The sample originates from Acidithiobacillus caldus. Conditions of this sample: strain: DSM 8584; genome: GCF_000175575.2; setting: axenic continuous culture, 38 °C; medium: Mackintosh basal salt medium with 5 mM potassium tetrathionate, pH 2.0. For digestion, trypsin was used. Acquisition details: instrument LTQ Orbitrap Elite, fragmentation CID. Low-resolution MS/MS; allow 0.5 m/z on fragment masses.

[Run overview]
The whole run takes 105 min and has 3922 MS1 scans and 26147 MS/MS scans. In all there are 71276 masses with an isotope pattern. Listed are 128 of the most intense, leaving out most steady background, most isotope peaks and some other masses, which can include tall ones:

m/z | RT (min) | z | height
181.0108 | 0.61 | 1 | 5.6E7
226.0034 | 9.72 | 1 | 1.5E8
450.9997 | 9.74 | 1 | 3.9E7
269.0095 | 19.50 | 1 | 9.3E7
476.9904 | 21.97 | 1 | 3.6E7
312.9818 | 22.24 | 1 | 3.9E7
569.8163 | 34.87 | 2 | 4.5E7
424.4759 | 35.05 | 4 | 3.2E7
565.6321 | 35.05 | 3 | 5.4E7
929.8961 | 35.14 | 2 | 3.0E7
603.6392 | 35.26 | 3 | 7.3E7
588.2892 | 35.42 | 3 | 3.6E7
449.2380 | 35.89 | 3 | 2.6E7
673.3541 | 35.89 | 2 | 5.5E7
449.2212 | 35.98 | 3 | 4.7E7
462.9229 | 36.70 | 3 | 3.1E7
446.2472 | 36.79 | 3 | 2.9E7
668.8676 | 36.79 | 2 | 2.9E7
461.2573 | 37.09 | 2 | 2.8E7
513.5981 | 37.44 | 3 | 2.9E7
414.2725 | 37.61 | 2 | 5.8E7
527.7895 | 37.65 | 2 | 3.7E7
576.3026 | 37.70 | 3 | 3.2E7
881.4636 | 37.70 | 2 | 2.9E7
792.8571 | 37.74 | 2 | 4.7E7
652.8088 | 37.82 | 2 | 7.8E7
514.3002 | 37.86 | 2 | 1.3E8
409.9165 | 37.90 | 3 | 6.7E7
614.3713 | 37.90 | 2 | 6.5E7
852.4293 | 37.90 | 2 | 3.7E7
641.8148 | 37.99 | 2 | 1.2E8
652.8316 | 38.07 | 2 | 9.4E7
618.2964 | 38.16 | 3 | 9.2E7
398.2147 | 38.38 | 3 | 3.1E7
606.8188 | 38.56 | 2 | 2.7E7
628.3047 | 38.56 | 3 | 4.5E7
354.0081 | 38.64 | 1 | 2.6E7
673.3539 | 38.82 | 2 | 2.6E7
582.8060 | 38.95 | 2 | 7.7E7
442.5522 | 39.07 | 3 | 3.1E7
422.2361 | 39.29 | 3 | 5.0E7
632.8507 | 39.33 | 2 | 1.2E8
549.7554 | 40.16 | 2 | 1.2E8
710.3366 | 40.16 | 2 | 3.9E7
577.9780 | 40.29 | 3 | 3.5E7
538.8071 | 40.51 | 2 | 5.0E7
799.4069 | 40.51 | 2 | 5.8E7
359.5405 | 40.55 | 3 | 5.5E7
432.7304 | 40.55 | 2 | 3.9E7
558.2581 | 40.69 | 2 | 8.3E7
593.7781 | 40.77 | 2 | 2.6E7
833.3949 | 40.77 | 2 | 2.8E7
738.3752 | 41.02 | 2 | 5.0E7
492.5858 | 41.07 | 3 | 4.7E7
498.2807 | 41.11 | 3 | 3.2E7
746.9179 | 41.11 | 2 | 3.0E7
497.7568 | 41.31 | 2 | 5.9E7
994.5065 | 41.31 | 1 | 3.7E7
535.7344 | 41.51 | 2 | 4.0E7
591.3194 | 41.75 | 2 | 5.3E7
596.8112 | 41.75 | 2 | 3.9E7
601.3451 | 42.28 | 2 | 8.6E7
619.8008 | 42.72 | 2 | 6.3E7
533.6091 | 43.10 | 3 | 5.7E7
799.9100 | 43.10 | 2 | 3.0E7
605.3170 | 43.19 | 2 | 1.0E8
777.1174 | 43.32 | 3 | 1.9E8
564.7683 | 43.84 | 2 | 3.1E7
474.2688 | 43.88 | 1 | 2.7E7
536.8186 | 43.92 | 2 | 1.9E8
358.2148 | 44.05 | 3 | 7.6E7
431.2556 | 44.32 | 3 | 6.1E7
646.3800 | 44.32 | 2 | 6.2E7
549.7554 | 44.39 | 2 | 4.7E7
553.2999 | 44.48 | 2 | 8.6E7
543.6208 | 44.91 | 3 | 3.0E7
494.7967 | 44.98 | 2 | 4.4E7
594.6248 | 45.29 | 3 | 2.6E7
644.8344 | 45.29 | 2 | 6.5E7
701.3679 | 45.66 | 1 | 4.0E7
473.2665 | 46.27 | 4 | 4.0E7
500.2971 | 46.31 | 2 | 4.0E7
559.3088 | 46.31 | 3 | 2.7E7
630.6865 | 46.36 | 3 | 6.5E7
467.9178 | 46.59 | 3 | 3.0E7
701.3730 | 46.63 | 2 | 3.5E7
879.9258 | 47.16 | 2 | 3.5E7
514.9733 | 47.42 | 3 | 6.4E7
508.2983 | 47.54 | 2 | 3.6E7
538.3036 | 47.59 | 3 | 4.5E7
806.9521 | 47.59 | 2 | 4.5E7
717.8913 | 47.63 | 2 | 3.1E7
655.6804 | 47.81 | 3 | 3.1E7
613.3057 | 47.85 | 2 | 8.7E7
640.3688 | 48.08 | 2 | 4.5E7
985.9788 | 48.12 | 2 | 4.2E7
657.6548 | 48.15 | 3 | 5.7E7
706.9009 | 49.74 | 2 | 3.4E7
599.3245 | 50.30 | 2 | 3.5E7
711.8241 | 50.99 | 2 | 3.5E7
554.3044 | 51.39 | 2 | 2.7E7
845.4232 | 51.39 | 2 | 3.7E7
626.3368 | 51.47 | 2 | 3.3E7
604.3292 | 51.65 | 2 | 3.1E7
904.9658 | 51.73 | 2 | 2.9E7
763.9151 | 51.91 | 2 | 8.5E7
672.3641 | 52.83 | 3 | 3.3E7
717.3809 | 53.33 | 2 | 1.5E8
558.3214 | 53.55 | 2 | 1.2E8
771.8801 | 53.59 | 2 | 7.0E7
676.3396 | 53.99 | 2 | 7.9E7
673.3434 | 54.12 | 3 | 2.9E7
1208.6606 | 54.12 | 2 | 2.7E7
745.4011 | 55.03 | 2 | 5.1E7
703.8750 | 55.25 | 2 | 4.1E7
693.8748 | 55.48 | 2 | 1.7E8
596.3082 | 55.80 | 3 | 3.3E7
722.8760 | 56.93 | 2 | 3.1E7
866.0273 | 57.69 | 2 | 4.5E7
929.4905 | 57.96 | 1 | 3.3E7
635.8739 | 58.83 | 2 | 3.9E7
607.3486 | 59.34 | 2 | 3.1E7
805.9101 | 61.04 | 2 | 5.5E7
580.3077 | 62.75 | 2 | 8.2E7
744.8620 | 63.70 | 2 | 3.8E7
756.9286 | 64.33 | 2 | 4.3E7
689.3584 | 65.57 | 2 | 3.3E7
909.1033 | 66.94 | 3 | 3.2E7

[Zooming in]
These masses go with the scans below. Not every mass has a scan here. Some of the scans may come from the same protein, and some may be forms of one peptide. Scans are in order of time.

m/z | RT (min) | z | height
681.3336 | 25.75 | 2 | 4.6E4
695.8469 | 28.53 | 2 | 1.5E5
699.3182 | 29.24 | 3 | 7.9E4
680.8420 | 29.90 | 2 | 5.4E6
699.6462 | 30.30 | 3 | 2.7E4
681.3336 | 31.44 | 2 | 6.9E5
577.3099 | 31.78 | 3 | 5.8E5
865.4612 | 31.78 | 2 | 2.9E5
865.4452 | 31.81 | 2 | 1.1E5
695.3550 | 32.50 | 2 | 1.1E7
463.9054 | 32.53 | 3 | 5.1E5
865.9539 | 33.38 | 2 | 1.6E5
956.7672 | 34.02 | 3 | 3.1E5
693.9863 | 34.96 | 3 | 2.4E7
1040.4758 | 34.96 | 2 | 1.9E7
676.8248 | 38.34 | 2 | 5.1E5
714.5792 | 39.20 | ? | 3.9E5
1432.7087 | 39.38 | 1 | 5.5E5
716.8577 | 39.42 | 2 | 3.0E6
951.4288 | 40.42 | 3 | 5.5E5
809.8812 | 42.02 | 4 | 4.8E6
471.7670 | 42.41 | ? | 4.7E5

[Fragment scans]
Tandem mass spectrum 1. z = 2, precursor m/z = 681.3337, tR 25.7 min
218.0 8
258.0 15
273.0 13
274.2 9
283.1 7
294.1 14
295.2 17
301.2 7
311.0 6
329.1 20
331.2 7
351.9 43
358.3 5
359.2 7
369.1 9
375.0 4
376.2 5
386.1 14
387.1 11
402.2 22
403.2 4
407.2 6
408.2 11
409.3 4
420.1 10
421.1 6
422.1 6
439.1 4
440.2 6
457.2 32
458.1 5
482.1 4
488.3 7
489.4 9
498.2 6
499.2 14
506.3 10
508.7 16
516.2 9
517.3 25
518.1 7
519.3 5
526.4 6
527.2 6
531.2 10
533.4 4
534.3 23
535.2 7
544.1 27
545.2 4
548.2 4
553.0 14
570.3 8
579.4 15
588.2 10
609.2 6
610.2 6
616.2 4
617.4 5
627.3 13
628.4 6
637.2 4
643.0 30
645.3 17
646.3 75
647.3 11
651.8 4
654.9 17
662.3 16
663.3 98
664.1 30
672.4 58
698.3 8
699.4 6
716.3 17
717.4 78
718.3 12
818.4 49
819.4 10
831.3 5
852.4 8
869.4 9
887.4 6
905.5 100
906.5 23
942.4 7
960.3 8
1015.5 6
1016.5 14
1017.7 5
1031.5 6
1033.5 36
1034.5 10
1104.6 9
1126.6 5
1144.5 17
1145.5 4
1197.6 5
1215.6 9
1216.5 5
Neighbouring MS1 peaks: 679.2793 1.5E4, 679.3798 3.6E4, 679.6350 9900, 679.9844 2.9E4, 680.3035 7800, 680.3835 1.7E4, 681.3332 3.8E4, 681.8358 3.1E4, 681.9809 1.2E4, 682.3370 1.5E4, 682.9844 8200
Best hit: ADAAQSTAN[Deamidated]EALAK, probability 0.99
Protein: Lipoprotein (BAE27_07900, A0A1E7YZ59)
Assignments:
  905.5 y9
  717.4 y7
  646.3 y6
  672.4 prec-H2O 2+
  818.4 y8
  1033.5 y10
  457.2 b5
  544.1 b6
  517.3 y10 2+
  906.5 y9 iso1
  402.2 y4
  329.1 b4
  645.3 b7
  1144.5 b12
  716.3 b8
  258.0 b3
  553.0 y11 2+
  1016.5 y10-NH3
  627.3 b7-H2O
  718.3 y7 iso1
  647.3 y6 iso1
  1034.5 y10 iso1
  819.4 y8 iso1
  588.2 y12 2+
  531.2 y5
  516.2 a6
  1215.6 b13
  1104.6 y11
  960.3 b10
  218.0 y2
  698.3 b8-H2O
  331.2 y3
  301.2 a4
  942.4 b10-H2O
  359.2 y7 2+
  440.2 b5-NH3
  311.0 b4-H2O
  887.4 y9-H2O
  1015.5 y10-H2O
  527.2 b6-NH3
  1031.5 b11
  1197.6 b13-H2O
  1126.6 b12-H2O
  831.3 b9
  1216.5 b13 iso1
  458.1 b5 iso1
  545.2 b6 iso1
  439.1 b5-H2O
  1145.5 b12 iso1
  403.2 y4 iso1

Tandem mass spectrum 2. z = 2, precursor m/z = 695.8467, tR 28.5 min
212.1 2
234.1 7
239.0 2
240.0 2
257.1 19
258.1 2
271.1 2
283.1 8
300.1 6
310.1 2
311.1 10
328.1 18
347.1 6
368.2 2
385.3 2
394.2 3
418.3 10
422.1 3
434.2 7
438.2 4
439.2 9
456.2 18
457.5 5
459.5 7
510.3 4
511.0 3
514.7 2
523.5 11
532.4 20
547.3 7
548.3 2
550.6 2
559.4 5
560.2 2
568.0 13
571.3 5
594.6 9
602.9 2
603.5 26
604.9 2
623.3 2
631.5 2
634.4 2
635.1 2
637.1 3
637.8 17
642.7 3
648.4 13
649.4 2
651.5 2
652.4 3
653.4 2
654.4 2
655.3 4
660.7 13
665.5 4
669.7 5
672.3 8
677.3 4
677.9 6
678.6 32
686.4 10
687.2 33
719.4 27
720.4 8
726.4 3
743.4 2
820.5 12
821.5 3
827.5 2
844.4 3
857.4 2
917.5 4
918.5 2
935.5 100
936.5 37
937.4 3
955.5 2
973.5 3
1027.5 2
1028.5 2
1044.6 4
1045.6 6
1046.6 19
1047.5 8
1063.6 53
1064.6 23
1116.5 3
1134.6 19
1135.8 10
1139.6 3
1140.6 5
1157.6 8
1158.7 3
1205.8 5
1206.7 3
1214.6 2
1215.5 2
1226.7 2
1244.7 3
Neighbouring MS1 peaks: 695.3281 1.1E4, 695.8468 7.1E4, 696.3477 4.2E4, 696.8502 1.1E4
Best hit: ANAAQN[Deamidated]TATEALSK, probability 0.99
Protein: Lipoprotein (BAE27_07900, A0A1E7YZ59)
Assignments:
  935.5 y9
  1063.6 y10
  936.5 y9 iso1
  687.2 prec-H2O 2+
  719.4 y7
  603.5 y12 2+
  1064.6 y10 iso1
  532.4 y10 2+
  1134.6 y11
  257.1 b3
  1046.6 y10-NH3
  456.2 b5
  328.1 b4
  648.4 y6
  660.7 y13 2+
  568.0 y11 2+
  820.5 y8
  523.5 y10-H2O 2+
  311.1 b4-NH3
  1135.8 y11 iso1
  418.3 y4
  439.2 b5-NH3
  720.4 y7 iso1
  1047.5 y10-NH3 iso1
  672.3 b7
  1157.6 b12
  234.1 y2
  547.3 y5
  1045.6 y10-H2O
  347.1 y3
  571.3 b6
  1205.8 y12
  1140.6 b12-NH3
  917.5 y9-H2O
  1044.6 b11
  655.3 b7-NH3
  438.2 b5-H2O
  1206.7 y12 iso1
  844.4 b9
  1139.6 b12-H2O
  726.4 b8-NH3
  1244.7 b13
  1158.7 b12 iso1
  821.5 y8 iso1
  973.5 b10
  1116.5 y11-H2O
  1027.5 b11-NH3
  310.1 b4-H2O
  649.4 y6 iso1
  743.4 b8
  955.5 b10-H2O
  548.3 y5 iso1
  1028.5 b11-NH3 iso1

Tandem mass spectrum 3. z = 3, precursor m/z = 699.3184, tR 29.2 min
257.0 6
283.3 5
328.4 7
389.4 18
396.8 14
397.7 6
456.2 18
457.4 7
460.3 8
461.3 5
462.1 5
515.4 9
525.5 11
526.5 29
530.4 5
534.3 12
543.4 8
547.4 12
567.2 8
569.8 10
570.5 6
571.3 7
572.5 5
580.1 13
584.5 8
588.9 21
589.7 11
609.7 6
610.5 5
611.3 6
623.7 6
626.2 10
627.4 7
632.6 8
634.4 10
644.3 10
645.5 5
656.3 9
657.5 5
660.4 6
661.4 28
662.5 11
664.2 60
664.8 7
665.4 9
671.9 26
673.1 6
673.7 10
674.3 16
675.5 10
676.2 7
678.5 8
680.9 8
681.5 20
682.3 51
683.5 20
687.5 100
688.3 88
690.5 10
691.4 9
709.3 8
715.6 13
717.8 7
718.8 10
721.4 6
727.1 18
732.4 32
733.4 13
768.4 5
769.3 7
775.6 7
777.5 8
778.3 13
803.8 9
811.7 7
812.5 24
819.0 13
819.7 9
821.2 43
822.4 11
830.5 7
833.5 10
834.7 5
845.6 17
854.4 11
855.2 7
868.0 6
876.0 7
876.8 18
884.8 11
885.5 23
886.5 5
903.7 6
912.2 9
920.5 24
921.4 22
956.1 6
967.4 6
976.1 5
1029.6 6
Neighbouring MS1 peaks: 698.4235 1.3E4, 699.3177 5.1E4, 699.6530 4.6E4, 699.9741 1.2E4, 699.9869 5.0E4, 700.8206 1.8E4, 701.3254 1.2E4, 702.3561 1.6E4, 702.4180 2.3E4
Best hit: ANAAQSTADQAM[Oxidation]STANSANQK, probability 0.99
Protein: Lipoprotein (BAE27_07900, A0A1E7YZ59)
Assignments:
  682.3 b14 2+ or y13-H2O 2+
  821.2 y16 2+
  732.4 y7
  661.4 y6
  920.5 y9
  588.9 b12 2+
  456.2 b5
  727.1 y14 2+
  819.0 b17 2+
  733.4 y7 iso1
  534.3 y10 2+
  547.4 y5
  854.4 b18 2+
  662.5 y6 iso1
  569.8 y11 2+
  644.3 b7
  833.5 y8
  777.5 y15 2+
  543.4 b6
  460.3 y4
  457.4 b5 iso1
  830.5 b9
  956.1 y19 2+
  1029.6 b11
  834.7 y8 iso1
  645.5 b7 iso1

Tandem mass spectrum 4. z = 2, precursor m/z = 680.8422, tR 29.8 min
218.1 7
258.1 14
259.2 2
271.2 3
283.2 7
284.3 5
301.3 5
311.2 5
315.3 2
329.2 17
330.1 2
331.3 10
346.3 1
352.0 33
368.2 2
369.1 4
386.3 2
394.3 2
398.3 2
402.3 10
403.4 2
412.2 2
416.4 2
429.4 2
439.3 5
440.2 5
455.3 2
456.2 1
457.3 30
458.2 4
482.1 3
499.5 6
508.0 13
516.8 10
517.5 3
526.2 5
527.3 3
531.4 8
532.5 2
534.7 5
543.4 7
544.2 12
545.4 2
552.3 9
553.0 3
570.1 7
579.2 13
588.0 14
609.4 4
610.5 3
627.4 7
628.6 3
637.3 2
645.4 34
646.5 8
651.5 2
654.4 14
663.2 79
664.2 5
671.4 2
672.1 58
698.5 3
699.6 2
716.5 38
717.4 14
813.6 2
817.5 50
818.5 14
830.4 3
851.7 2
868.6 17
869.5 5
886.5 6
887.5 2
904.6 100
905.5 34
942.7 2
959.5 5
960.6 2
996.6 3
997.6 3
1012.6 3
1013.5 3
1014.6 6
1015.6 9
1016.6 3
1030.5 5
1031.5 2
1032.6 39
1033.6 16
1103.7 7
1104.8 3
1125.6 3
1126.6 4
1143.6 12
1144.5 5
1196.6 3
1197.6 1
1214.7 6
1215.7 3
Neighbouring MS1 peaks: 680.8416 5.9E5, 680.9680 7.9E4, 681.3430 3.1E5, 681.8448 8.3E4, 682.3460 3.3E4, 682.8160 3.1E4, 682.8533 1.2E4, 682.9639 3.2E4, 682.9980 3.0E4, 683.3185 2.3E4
Compared with scan 1, the neutral mass is about 0.98 Da lighter. Shared peaks include that scan's b5, b6, y2, y3, y4, y5, y10 2+ and y12 2+.
Best hit: ADAAQSTANEALAK, probability 0.99
Protein: Lipoprotein (BAE27_07900, A0A1E7YZ59)
Assignments:
  904.6 y9
  672.1 prec-H2O 2+
  817.5 y8
  1032.6 y10
  716.5 y7
  645.4 y6
  905.5 y9 iso1
  457.3 b5
  329.2 b4
  1033.6 y10 iso1
  588.0 y12 2+
  818.5 y8 iso1
  258.1 b3
  717.4 y7 iso1
  508.0 y10-H2O 2+
  544.2 b6
  1143.6 b12
  516.8 y10 2+
  402.3 y4
  331.3 y3
  552.3 y11 2+
  1015.6 y10-NH3
  646.5 y6 iso1
  531.4 y5
  1103.7 y11
  218.1 y2
  1014.6 y10-H2O
  1214.7 b13
  886.5 y9-H2O
  959.5 b10
  439.3 b5-H2O
  1030.5 b11
  1144.5 b12 iso1
  301.3 a4
  311.2 b4-H2O
  526.2 b6-H2O
  1126.6 b12-NH3
  458.2 b5 iso1
  1012.6 b11-H2O
  1125.6 b12-H2O
  1016.6 y10-NH3 iso1
  1215.7 b13 iso1
  830.4 b9
  1196.6 b13-H2O
  1104.8 y11 iso1
  403.4 y4 iso1
  1031.5 b11 iso1
  532.5 y5 iso1
  960.6 b10 iso1
  545.4 b6 iso1

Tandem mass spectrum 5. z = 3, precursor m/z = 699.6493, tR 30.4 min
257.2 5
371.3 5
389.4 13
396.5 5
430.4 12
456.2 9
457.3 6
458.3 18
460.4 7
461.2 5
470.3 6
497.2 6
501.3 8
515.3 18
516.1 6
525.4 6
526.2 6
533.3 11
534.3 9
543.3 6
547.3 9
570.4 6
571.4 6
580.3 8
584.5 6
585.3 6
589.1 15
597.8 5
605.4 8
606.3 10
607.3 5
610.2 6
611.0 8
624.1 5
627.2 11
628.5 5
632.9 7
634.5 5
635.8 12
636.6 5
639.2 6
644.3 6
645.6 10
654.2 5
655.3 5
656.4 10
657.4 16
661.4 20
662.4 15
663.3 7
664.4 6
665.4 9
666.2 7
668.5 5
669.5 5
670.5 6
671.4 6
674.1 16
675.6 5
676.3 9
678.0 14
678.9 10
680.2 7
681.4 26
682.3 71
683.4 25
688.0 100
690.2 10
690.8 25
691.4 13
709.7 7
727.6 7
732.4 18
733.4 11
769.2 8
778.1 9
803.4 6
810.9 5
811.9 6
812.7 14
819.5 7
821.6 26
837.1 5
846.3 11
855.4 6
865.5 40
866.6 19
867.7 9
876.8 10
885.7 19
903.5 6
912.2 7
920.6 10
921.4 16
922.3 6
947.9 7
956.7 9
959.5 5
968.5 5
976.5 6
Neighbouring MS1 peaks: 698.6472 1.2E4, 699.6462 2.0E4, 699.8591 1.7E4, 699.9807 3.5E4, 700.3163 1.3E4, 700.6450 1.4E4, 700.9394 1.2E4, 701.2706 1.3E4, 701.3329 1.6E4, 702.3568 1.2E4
Relative to scan 3, this peptide measures about 0.99 Da heavier. Shared peaks include scan 3's b5, b6, b12 2+, y4, y5 and y16 2+.
Best hit: ANAAQSTADQAM[Oxidation]STAN[Deamidated]SANQK, probability 0.50 or ANAAQSTADQ[Deamidated]AM[Oxidation]STANSANQK, probability 0.30
These differ only in where the modification sits.
Protein: Lipoprotein (BAE27_07900, A0A1E7YZ59), if the peptide is right
Assignments, taking the likeliest candidate:
  682.3 b14 2+
  821.6 y16 2+
  885.7 y17 2+
  515.3 b11 2+ or a6
  921.4 y9
  589.1 b12 2+
  389.4 y3
  778.1 y15 2+
  456.2 b5
  547.3 y5
  956.7 y19 2+
  460.4 y4
  543.3 b6
  922.3 y9 iso1

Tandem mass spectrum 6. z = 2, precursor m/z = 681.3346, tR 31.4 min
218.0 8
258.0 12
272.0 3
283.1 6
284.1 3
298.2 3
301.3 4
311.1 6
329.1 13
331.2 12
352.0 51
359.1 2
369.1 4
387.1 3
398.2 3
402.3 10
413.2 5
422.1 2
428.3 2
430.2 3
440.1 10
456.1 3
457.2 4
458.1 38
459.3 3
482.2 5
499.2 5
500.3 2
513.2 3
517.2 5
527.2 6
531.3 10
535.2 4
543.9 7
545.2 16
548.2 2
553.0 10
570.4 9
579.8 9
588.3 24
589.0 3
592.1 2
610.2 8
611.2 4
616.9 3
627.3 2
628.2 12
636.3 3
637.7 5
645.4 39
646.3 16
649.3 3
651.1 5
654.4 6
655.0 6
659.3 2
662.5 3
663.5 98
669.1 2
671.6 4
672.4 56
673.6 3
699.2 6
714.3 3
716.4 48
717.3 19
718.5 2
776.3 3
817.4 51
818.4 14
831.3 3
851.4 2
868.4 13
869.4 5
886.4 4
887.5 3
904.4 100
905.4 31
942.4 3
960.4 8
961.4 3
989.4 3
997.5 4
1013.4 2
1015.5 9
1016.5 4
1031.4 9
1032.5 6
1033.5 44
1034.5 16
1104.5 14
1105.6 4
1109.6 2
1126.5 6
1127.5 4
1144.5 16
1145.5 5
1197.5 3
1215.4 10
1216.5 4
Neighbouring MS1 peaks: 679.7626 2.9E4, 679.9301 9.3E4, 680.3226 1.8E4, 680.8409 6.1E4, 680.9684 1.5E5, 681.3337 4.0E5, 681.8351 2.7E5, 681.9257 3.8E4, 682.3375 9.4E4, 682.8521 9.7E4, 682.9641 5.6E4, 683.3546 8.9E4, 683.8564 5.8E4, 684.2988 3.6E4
The same precursor as scan 1, but 6 min later. A modification may sit on another residue here, which would move the fragments between the two sites. Recurring here: that scan's y2, y3, y4, y5, y10, y11, y11 2+ and y12 2+.
Best hit: ADAAQ[Deamidated]STANEALAK, probability 0.99
Protein: Lipoprotein (BAE27_07900, A0A1E7YZ59)
Assignments:
  904.4 y9
  672.4 prec-H2O 2+
  817.4 y8
  716.4 y7
  1033.5 y10
  645.4 y6
  458.1 b5
  905.4 y9 iso1
  588.3 y12 2+
  1034.5 y10 iso1
  1144.5 b12
  545.2 b6
  1104.5 y11
  818.4 y8 iso1
  329.1 b4
  628.2 b7-H2O
  331.2 y3
  258.0 b3
  531.3 y5
  553.0 y11 2+
  402.3 y4
  1215.4 b13
  440.1 b5-H2O
  1015.5 y10-H2O
  1031.4 b11
  960.4 b10
  218.0 y2
  1032.5 b11 iso1
  311.1 b4-H2O
  1126.5 b12-H2O
  527.2 b6-H2O
  1145.5 b12 iso1
  1216.5 b13 iso1
  1105.6 y11 iso1
  886.4 y9-H2O
  1197.5 b13-H2O
  459.3 b5 iso1
  831.3 b9
  942.4 b10-H2O
  961.4 b10 iso1
  430.2 a5
  1013.4 b11-H2O
  627.3 y6-H2O

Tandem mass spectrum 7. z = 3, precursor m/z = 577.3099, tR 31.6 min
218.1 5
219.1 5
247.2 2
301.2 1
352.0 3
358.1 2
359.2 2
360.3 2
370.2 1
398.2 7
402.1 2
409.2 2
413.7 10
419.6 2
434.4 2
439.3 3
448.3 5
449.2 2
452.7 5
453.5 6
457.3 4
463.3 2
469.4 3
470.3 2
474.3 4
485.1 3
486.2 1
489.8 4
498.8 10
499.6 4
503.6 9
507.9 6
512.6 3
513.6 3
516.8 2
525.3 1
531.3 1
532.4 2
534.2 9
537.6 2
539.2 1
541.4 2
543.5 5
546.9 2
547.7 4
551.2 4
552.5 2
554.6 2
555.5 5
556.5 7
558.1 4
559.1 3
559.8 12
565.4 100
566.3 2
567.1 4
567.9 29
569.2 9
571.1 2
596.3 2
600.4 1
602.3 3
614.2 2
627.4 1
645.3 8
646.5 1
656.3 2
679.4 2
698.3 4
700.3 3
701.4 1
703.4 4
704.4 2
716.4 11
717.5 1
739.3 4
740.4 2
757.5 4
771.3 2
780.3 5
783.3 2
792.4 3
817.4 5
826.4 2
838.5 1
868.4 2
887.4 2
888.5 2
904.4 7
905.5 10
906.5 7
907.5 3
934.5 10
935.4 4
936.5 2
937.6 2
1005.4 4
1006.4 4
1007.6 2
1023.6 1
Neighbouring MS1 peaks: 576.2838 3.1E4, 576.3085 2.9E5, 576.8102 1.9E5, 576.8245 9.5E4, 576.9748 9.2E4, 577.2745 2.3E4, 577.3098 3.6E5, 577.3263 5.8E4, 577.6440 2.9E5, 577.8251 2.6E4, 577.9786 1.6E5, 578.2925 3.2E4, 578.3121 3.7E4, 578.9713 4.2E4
Compared with scan 4, this peptide measures about 369.24 Da heavier. The peaks in common include scan 4's y2, y7, y8, y9 and y10 2+. Shifted by that mass: scan 4's b5 to 826.4 (b9 here).
Best hit: VAAKADAAQSTANEALAK, probability 0.99
Protein: Lipoprotein (BAE27_07900, A0A1E7YZ59)
Assignments:
  716.4 y7
  413.7 b9 2+
  498.8 b11-H2O 2+
  534.2 b12-H2O 2+
  904.4 y9
  218.1 y2
  452.7 y9 2+
  817.4 y8
  780.3 y16 2+
  457.3 b10 2+
  700.3 b15 2+
  792.4 b17 2+
  826.4 b9
  516.8 y10 2+
  717.5 y7 iso1

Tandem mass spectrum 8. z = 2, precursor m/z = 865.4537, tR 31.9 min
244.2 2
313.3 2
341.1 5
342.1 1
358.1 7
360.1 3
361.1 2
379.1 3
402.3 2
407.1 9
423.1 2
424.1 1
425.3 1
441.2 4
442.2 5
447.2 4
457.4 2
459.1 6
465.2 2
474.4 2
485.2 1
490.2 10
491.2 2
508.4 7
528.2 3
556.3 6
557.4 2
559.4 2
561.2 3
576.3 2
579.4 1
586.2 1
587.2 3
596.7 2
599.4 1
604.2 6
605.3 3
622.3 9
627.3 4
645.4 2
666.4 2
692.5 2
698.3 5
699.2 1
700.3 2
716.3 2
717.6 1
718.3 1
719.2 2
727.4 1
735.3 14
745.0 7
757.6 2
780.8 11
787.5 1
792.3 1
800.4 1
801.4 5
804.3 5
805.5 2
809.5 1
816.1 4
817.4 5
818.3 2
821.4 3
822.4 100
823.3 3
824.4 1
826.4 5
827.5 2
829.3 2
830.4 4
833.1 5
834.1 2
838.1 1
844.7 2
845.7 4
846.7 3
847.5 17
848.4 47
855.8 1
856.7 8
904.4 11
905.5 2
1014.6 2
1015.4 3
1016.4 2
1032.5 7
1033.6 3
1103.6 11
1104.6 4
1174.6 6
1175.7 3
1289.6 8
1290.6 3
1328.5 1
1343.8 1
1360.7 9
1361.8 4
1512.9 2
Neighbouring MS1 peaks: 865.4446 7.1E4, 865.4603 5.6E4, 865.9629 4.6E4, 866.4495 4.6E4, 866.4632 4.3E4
The same neutral mass as scan 7, in a different charge state and at about the same time. Recurring here: scan 7's b9, y7, y8, y9 and y16 2+.
Best hit: VAAKADAAQSTANEALAK, probability 0.90
Protein: Lipoprotein (BAE27_07900, A0A1E7YZ59)
Assignments:
  780.8 y16 2+
  904.4 y9
  1103.6 y11
  1360.7 y14
  1289.6 y13
  745.0 y15 2+
  1032.5 y10
  1174.6 y12
  556.3 b6
  826.4 b9
  817.4 y8
  1361.8 y14 iso1
  816.1 y17 2+
  441.2 b5
  1104.6 y11 iso1
  1290.6 y13 iso1
  1033.6 y10 iso1
  528.2 a6
  1175.7 y12 iso1
  1015.4 y10-NH3
  716.3 y7
  423.1 b5-H2O
  1512.9 b16
  905.5 y9 iso1
  818.3 y8 iso1
  402.3 y4
  827.5 b9 iso1
  557.4 b6 iso1
  1016.4 y10-NH3 iso1

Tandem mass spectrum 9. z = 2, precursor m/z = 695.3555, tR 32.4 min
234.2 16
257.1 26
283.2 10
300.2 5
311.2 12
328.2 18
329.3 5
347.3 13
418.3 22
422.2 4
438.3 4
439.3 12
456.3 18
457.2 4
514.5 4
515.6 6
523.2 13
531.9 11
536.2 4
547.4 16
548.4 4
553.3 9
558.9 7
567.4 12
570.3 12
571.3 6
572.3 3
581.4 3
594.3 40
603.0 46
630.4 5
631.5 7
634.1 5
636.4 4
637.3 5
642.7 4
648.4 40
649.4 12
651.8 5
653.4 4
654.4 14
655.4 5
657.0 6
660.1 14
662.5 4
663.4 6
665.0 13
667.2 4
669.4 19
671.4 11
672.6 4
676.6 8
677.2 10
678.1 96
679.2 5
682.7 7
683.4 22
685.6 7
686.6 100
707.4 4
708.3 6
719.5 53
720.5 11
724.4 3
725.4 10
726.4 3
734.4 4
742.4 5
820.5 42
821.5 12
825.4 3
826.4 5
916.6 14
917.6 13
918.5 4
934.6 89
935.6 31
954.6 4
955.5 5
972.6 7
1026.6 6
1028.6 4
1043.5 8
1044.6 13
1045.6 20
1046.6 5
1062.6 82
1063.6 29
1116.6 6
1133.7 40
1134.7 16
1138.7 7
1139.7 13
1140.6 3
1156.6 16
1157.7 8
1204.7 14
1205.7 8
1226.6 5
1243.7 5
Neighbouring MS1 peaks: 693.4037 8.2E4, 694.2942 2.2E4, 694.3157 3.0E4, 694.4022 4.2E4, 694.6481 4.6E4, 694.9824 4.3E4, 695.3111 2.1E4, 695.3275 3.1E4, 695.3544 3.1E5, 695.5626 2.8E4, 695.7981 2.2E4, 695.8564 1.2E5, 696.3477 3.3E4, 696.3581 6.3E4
Relative to scan 2, this peptide measures about 0.98 Da lighter. Shared peaks include scan 2's y2, y3, y4, y5, y6, y7, y8 and y12 2+.
Best hit: ANAAQNTATEALSK, probability 0.99
Protein: Lipoprotein (BAE27_07900, A0A1E7YZ59)
Assignments:
  686.6 prec-H2O 2+
  934.6 y9
  1062.6 y10
  719.5 y7
  603.0 y12 2+
  820.5 y8
  1133.7 y11
  648.4 y6
  935.6 y9 iso1
  1063.6 y10 iso1
  257.1 b3
  418.3 y4
  1045.6 y10-NH3
  328.2 b4
  456.3 b5
  547.4 y5
  1156.6 b12
  1134.7 y11 iso1
  234.2 y2
  1204.7 y12
  916.6 y9-H2O
  654.4 b7-NH3
  660.1 y13 2+
  1139.7 b12-NH3
  1044.6 y10-H2O
  347.3 y3
  567.4 y11 2+
  821.5 y8 iso1
  311.2 b4-NH3
  570.3 b6
  649.4 y6 iso1
  439.3 b5-NH3
  671.4 b7
  720.5 y7 iso1
  531.9 y10 2+
  725.4 b8-NH3
  553.3 b6-NH3
  1157.7 b12 iso1
  1043.5 b11
  1205.7 y12 iso1
  631.5 y6-NH3
  1138.7 b12-H2O
  972.6 b10
  1116.6 y11-NH3
  1026.6 b11-NH3
  571.3 b6 iso1
  630.4 y6-H2O
  1046.6 y10-NH3 iso1
  300.2 a4
  655.4 b7-NH3 iso1
  955.5 b10-NH3
  1226.6 b13-NH3
  742.4 b8
  826.4 b9-NH3
  1243.7 b13
  457.2 b5 iso1
  548.4 y5 iso1
  653.4 b7-H2O
  954.6 b10-H2O
  438.3 b5-H2O
  672.6 b7 iso1
  724.4 b8-H2O
  825.4 b9-H2O
  1140.6 b12-NH3 iso1
  726.4 b8-NH3 iso1

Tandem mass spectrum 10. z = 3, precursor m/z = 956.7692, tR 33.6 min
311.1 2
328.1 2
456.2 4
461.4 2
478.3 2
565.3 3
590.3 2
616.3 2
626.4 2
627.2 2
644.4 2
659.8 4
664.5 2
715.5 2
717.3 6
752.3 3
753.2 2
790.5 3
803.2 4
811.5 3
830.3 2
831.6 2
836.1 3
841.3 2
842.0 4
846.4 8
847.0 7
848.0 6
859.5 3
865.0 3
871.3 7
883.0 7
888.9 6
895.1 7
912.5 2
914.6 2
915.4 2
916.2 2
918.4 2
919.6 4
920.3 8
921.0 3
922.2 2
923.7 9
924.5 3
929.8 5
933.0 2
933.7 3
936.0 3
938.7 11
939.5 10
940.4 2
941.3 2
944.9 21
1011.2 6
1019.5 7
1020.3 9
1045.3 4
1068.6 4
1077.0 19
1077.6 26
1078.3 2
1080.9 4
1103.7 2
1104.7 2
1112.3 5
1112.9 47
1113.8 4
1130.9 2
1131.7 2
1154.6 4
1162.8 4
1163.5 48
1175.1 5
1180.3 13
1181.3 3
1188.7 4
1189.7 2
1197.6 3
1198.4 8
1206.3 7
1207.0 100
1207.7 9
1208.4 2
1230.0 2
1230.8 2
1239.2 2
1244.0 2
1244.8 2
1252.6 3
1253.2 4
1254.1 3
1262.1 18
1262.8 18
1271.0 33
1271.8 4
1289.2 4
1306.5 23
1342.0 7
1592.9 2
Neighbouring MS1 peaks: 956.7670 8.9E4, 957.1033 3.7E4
Compared with scan 3, this peptide measures about 772.35 Da heavier. Shared peaks include scan 3's b5, b7 and b9. Shifted by that mass, divided by the ion's charge: scan 3's y10 2+ to 920.3 (y17 2+ here), y14 2+ to 1112.9 (y21 2+ here), y15 2+ to 1163.5 (y22 2+ here), y16 2+ to 1207.0 (y23 2+ here).
Best hit: ANAAQSTADQAM[Oxidation]STAN[Deamidated]SANQKAEEANEK, probability 0.55 or ANAAQSTADQAM[Oxidation]STANSANQKAEEANEK at M+1, probability 0.30
Deamidation and a 13C precursor both add about 1 Da.
Protein: Lipoprotein (BAE27_07900, A0A1E7YZ59), if the peptide is right
Assignments, taking the likeliest candidate:
  1207.0 y23 2+
  1163.5 y22 2+
  1112.9 y21 2+
  1271.0 y24 2+
  1077.6 y20 2+
  1306.5 y25 2+
  1262.1 y24-H2O 2+
  1020.3 y19 2+
  920.3 y17 2+
  1198.4 y23-H2O 2+ or y23-NH3 2+
  847.0 y16 2+
  456.2 b5
  790.5 y7
  830.3 b9
  311.1 b4-NH3
  918.4 y8
  627.2 b7-NH3
  644.4 b7

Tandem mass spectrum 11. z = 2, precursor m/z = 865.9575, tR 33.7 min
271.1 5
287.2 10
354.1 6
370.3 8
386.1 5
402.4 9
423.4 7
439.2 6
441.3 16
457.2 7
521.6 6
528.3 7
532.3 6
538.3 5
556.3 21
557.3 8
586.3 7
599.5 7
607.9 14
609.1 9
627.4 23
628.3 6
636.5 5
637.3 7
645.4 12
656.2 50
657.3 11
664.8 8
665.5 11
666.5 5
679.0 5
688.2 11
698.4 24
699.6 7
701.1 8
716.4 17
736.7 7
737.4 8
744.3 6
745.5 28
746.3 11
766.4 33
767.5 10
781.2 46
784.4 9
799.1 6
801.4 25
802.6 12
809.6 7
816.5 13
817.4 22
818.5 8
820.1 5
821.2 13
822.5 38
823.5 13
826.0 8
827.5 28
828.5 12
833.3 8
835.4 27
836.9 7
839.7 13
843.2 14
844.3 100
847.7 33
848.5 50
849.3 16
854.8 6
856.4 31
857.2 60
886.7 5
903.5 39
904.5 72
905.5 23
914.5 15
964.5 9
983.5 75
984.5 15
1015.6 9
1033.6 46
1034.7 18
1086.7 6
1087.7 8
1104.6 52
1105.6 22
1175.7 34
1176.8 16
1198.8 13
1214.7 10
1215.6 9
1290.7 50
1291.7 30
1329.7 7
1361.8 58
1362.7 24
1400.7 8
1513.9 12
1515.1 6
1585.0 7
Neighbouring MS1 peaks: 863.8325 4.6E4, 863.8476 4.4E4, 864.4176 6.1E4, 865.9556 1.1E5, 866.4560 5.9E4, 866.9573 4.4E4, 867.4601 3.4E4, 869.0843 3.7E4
Compared with scan 7, the neutral mass is about 0.99 Da heavier. Recurring here: that scan's y7, y8 and y9.
Best hit: VAAKADAAQ[Deamidated]STANEALAK, probability 0.99
Protein: Lipoprotein (BAE27_07900, A0A1E7YZ59)
Assignments:
  904.5 y9
  857.2 prec-H2O 2+
  1361.8 y14
  1104.6 y11
  1290.7 y13
  781.2 y16 2+
  1033.6 y10
  1175.7 y12
  1291.7 y13 iso1
  827.5 b9
  745.5 y15 2+
  698.4 b8
  1362.7 y14 iso1
  905.5 y9 iso1
  627.4 b7
  817.4 y8
  1105.6 y11 iso1
  556.3 b6
  1034.7 y10 iso1
  716.4 y7
  441.3 b5
  1176.8 y12 iso1
  914.5 b10
  816.5 y17 2+
  828.5 b9 iso1
  645.4 y6
  1513.9 b16
  665.5 b14 2+
  402.4 y4
  1015.6 b11
  557.3 b6 iso1
  701.1 b15 2+
  1400.7 b15
  818.5 y8 iso1
  370.3 b4
  1329.7 b14
  423.4 b5-H2O
  528.3 a6
  809.6 b9-H2O
  599.5 a7
  699.6 b8 iso1
  1515.1 b16 iso1
  628.3 b7 iso1
  538.3 b6-H2O

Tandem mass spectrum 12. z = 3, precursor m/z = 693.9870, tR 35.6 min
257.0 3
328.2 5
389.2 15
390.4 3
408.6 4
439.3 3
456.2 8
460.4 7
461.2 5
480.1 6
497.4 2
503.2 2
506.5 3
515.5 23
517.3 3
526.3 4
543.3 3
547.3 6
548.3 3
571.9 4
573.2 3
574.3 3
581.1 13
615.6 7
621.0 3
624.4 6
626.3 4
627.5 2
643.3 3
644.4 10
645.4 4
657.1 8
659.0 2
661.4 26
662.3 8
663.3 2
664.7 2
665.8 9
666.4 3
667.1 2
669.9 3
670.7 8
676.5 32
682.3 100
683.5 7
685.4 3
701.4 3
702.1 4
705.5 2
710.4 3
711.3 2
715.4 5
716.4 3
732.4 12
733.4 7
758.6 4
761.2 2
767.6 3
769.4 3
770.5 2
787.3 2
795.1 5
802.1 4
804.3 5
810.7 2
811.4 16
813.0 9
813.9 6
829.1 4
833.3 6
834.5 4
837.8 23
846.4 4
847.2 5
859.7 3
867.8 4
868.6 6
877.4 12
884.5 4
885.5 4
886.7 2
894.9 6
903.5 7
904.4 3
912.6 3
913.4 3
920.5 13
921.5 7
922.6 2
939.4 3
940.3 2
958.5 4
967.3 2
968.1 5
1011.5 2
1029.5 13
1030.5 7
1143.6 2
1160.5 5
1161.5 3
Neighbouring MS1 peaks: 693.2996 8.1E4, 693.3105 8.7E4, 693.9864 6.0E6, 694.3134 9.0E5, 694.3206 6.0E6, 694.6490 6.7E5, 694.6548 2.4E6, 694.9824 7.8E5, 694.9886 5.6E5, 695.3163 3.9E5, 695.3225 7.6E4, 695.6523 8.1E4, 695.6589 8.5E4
Against scan 3, this peptide measures about 15.99 Da lighter. Shared peaks include scan 3's b5, b6, b7, b11, y5, y6, y7 and y9. Moved by the same mass, divided by the ion's charge: that scan's b12 2+ to 581.1, y16 2+ to 813.0.
Best hit: ANAAQSTADQAMSTANSANQK, probability 0.99
Protein: Lipoprotein (BAE27_07900, A0A1E7YZ59)
Assignments:
  661.4 y6
  515.5 b11 2+
  389.2 y3
  1029.5 b11
  920.5 y9
  581.1 b12 2+
  732.4 y7
  877.4 y17 2+
  644.4 b7
  665.8 b14-H2O 2+
  813.0 y16 2+
  662.3 y6 iso1
  456.2 b5
  921.5 y9 iso1
  733.4 y7 iso1
  1030.5 b11 iso1
  547.3 y5
  1160.5 b12
  328.2 b4
  645.4 b7 iso1
  958.5 b10
  390.4 y3 iso1
  543.3 b6
  1161.5 b12 iso1
  439.3 b5-NH3
  643.3 y6-H2O

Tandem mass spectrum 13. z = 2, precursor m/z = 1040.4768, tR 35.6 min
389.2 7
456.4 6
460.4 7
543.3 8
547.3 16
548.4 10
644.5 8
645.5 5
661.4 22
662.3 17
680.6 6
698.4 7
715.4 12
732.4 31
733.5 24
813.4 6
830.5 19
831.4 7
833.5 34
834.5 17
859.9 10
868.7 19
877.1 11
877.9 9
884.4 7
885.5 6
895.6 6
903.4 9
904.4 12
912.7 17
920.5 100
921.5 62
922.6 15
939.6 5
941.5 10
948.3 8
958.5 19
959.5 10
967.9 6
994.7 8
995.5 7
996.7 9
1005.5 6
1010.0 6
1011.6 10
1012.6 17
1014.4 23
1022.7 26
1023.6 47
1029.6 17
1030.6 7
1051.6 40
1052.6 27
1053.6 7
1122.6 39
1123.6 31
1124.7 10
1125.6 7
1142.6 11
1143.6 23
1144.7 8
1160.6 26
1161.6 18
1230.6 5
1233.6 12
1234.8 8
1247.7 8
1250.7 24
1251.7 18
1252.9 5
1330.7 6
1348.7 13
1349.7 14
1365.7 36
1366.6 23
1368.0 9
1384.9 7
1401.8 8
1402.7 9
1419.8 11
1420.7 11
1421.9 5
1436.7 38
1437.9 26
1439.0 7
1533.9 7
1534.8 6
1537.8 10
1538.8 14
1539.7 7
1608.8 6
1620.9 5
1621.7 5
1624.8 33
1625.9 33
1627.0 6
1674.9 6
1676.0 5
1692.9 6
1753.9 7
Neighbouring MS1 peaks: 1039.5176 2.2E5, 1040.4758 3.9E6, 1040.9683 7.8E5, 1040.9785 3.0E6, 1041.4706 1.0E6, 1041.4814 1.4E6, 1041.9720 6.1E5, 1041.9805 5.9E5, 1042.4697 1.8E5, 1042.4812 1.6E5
The same neutral mass as scan 12, at another charge and at about the same time. Shared peaks include that scan's b11, b12, y3, y5, y6, y7, y9 and y17 2+.
Best hit: ANAAQSTADQAMSTANSANQK, probability 0.99
Protein: Lipoprotein (BAE27_07900, A0A1E7YZ59)
Assignments:
  920.5 y9
  921.5 y9 iso1
  1051.6 y10
  1122.6 y11
  1436.7 y14
  1365.7 y13
  833.5 y8
  1624.8 y16
  1625.9 y16 iso1
  1123.6 y11 iso1
  732.4 y7
  1052.6 y10 iso1
  1160.6 b12
  1437.9 y14 iso1
  1250.7 y12
  1143.6 b12-NH3
  1366.6 y13 iso1
  661.4 y6
  958.5 b10
  830.5 b9
  1161.6 b12 iso1
  1251.7 y12 iso1
  834.5 y8 iso1
  1029.6 b11
  1012.6 b11-NH3
  912.7 y18 2+
  547.3 y5
  1349.7 b14 iso1
  1348.7 b14
  1233.6 y12-NH3
  715.4 b8
  877.1 y17 2+
  1420.7 b15 iso1
  1419.8 b15
  1142.6 b12-H2O
  1011.6 b11-H2O
  1537.8 y15
  941.5 b10-NH3
  959.5 b10 iso1
  1402.7 b15-NH3
  1247.7 b13
  644.5 b7
  1144.7 b12-NH3 iso1
  1401.8 b15-H2O
  1234.8 y12-NH3 iso1
  543.3 b6
  1030.6 b11 iso1
  389.2 y3
  698.4 b8-NH3
  831.4 b9 iso1
  460.4 y4
  813.4 b9-NH3
  456.4 b5
  1674.9 b18-NH3
  1330.7 b14-H2O
  1620.9 b17
  1676.0 b18-NH3 iso1
  1230.6 b13-NH3

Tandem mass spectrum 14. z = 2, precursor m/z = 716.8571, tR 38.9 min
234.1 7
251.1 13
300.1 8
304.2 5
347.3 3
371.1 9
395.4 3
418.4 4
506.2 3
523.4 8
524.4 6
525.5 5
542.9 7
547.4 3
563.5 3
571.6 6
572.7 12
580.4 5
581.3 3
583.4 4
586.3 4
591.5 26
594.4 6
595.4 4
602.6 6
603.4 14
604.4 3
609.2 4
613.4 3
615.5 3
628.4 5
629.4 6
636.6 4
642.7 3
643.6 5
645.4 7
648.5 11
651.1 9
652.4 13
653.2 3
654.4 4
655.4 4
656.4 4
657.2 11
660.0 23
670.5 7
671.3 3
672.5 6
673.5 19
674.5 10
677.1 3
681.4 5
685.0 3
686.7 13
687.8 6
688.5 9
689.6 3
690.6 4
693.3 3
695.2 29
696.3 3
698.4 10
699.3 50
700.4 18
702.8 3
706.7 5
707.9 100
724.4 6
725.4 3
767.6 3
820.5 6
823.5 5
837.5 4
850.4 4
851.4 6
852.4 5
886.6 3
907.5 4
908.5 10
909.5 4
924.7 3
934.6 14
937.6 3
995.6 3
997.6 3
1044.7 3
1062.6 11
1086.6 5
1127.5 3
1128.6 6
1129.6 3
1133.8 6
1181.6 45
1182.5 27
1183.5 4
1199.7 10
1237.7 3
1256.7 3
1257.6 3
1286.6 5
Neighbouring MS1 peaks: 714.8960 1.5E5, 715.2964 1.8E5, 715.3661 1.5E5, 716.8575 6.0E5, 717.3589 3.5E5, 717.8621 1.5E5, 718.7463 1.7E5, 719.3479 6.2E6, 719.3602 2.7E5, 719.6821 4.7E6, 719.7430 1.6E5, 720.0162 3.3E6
Compared with scan 9, this peptide measures about 43.00 Da heavier. Shared peaks include scan 9's y3, y4, y5, y6, y8, y9, y10 and y13 2+. Shifted by that mass: scan 9's b3 to 300.1, b4 to 371.1, b6 to 613.4, b11 to 1086.6, b12 to 1199.7.
Best hit: [Carbamyl]-ANAAQNTATEALSK, probability 0.90
Protein: Lipoprotein (BAE27_07900, A0A1E7YZ59)
Assignments:
  707.9 prec-H2O 2+
  1181.6 b12-H2O
  1182.5 b12-H2O iso1
  660.0 y13 2+
  934.6 y9
  1062.6 y10
  648.5 y6
  1199.7 b12
  651.1 y13-H2O 2+
  371.1 b4
  300.1 b3
  820.5 y8
  1086.6 b11
  1286.6 b13
  418.4 y4
  547.4 y5
  347.3 y3
  997.6 b10-H2O
  613.4 b6
  886.6 b9

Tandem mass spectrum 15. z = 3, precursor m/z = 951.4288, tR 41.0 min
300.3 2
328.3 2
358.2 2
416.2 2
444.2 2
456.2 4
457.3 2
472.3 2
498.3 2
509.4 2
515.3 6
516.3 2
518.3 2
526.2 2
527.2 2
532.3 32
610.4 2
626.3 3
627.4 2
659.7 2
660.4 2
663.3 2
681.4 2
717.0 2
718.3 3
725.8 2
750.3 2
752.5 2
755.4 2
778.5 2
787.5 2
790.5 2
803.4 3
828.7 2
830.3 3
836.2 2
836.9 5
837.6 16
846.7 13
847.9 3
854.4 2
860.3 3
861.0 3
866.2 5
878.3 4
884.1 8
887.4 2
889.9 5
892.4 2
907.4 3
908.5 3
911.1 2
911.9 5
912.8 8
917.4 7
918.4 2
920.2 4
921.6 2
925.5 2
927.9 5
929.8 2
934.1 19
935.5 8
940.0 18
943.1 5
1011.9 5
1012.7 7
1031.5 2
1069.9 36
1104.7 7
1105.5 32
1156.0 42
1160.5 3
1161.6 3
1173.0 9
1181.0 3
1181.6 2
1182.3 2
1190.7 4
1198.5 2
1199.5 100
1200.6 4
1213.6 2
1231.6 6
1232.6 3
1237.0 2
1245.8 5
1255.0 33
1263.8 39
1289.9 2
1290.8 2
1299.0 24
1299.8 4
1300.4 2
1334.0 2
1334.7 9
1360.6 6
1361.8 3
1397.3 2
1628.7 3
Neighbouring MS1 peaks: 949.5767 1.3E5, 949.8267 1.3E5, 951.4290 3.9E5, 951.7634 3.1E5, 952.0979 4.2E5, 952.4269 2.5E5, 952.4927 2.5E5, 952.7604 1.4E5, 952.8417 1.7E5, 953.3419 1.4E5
Best hit: ANAAQSTADQAMSTANSAN[Deamidated]QKAEEANEK, probability 0.30 or ANAAQSTADQAMSTANSANQ[Deamidated]KAEEANEK, probability 0.25 or ANAAQSTADQAMSTANSANQKAEEAN[Deamidated]EK, probability 0.15 or ANAAQSTADQAMSTAN[Deamidated]SANQKAEEANEK, probability 0.15
These differ only in where the modification sits.
Protein: Lipoprotein (BAE27_07900, A0A1E7YZ59)
Assignments, taking the likeliest candidate:
  1199.5 y23 2+
  1069.9 y20 2+
  1299.0 y25 2+
  837.6 b18-H2O 2+
  846.7 b18 2+ or y16 2+
  912.8 y17 2+
  1011.9 y19 2+
  456.2 b5
  803.4 y15 2+
  830.3 b9
  1161.6 y10
  1160.5 b12

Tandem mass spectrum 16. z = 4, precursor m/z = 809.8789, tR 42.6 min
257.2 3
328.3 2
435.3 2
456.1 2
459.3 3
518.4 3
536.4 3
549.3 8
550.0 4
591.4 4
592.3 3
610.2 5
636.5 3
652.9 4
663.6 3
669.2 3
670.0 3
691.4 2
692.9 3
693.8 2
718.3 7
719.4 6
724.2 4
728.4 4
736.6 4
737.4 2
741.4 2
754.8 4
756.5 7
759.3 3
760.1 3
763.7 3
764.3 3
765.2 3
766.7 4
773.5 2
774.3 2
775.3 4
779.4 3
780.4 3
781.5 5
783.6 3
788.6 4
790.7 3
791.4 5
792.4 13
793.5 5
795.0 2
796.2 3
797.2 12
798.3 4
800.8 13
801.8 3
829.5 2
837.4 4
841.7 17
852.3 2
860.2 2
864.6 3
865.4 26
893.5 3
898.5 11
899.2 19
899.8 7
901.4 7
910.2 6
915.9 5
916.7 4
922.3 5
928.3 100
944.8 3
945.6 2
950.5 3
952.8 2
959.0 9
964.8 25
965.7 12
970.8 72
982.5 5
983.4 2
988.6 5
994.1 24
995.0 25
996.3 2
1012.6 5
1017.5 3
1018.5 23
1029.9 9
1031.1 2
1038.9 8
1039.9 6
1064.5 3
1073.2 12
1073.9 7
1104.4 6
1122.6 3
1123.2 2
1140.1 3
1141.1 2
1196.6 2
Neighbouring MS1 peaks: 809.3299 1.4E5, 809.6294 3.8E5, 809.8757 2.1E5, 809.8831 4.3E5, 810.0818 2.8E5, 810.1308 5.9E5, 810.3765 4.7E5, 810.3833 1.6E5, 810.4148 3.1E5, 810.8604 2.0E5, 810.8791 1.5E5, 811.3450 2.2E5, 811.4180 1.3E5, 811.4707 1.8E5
Best hit: ANAAQSTADQAMSTANSAN[Deamidated]QKAEEANEKVER, probability 0.35 or ANAAQSTADQAMSTANSANQ[Deamidated]KAEEANEKVER, probability 0.30 or ANAAQSTADQAMSTANSANQKAEEAN[Deamidated]EKVER, probability 0.20 or ANAAQSTADQAMSTAN[Deamidated]SANQKAEEANEKVER, probability 0.05
These differ only in where the modification sits.
Protein: Lipoprotein (BAE27_07900, A0A1E7YZ59)
Assignments, taking the likeliest candidate:
  928.3 y26 3+
  970.8 y27 3+
  865.4 y24 3+
  964.8 y27-H2O 3+ or y27-NH3 3+
  994.1 y28 3+
  899.2 y25 3+
  841.7 y23 3+
  797.2 y22-H2O 3+
  959.0 b20-H2O 2+
  257.2 b3
  328.3 b4
  774.3 y6

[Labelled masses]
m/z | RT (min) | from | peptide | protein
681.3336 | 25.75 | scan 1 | ADAAQSTAN[Deamidated]EALAK | Lipoprotein (A0A1E7YZ59)
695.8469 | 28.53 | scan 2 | ANAAQN[Deamidated]TATEALSK | Lipoprotein (A0A1E7YZ59)
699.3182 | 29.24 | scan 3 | ANAAQSTADQAM[Oxidation]STANSANQK | Lipoprotein (A0A1E7YZ59)
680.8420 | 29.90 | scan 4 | ADAAQSTANEALAK | Lipoprotein (A0A1E7YZ59)
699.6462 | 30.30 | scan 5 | ANAAQSTADQAM[Oxidation]STAN[Deamidated]SANQK (uncertain) | Lipoprotein (A0A1E7YZ59), if the peptide is right
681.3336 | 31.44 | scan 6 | ADAAQ[Deamidated]STANEALAK | Lipoprotein (A0A1E7YZ59)
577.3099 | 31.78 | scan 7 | VAAKADAAQSTANEALAK | Lipoprotein (A0A1E7YZ59)
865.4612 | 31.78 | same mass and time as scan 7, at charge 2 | VAAKADAAQSTANEALAK | Lipoprotein (A0A1E7YZ59)
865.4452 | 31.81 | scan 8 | VAAKADAAQSTANEALAK | Lipoprotein (A0A1E7YZ59)
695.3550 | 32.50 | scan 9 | ANAAQNTATEALSK | Lipoprotein (A0A1E7YZ59)
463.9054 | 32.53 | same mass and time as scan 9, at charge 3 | ANAAQNTATEALSK | Lipoprotein (A0A1E7YZ59)
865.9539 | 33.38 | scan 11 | VAAKADAAQ[Deamidated]STANEALAK | Lipoprotein (A0A1E7YZ59)
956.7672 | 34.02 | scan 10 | ANAAQSTADQAM[Oxidation]STAN[Deamidated]SANQKAEEANEK (uncertain) | Lipoprotein (A0A1E7YZ59), if the peptide is right
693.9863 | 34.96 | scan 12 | ANAAQSTADQAMSTANSANQK | Lipoprotein (A0A1E7YZ59)
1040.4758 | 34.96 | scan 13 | ANAAQSTADQAMSTANSANQK | Lipoprotein (A0A1E7YZ59)
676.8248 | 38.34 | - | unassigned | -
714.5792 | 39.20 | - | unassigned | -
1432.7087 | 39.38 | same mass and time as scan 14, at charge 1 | [Carbamyl]-ANAAQNTATEALSK | Lipoprotein (A0A1E7YZ59)
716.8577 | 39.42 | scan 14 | [Carbamyl]-ANAAQNTATEALSK | Lipoprotein (A0A1E7YZ59)
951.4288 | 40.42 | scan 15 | ANAAQSTADQAMSTANSAN[Deamidated]QKAEEANEK (site uncertain) | Lipoprotein (A0A1E7YZ59)
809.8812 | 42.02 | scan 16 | ANAAQSTADQAMSTANSAN[Deamidated]QKAEEANEKVER (site uncertain) | Lipoprotein (A0A1E7YZ59)
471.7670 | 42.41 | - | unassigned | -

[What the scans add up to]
- Scans 1, 2, 3, 4, 6, 7, 8, 9, 11, 12, 13, 14, 15 and 16: 6 peptides of Lipoprotein (BAE27_07900, A0A1E7YZ59). These scans cover residues 31-93 of its 101 residues. Scans 5 and 10 may belong here too.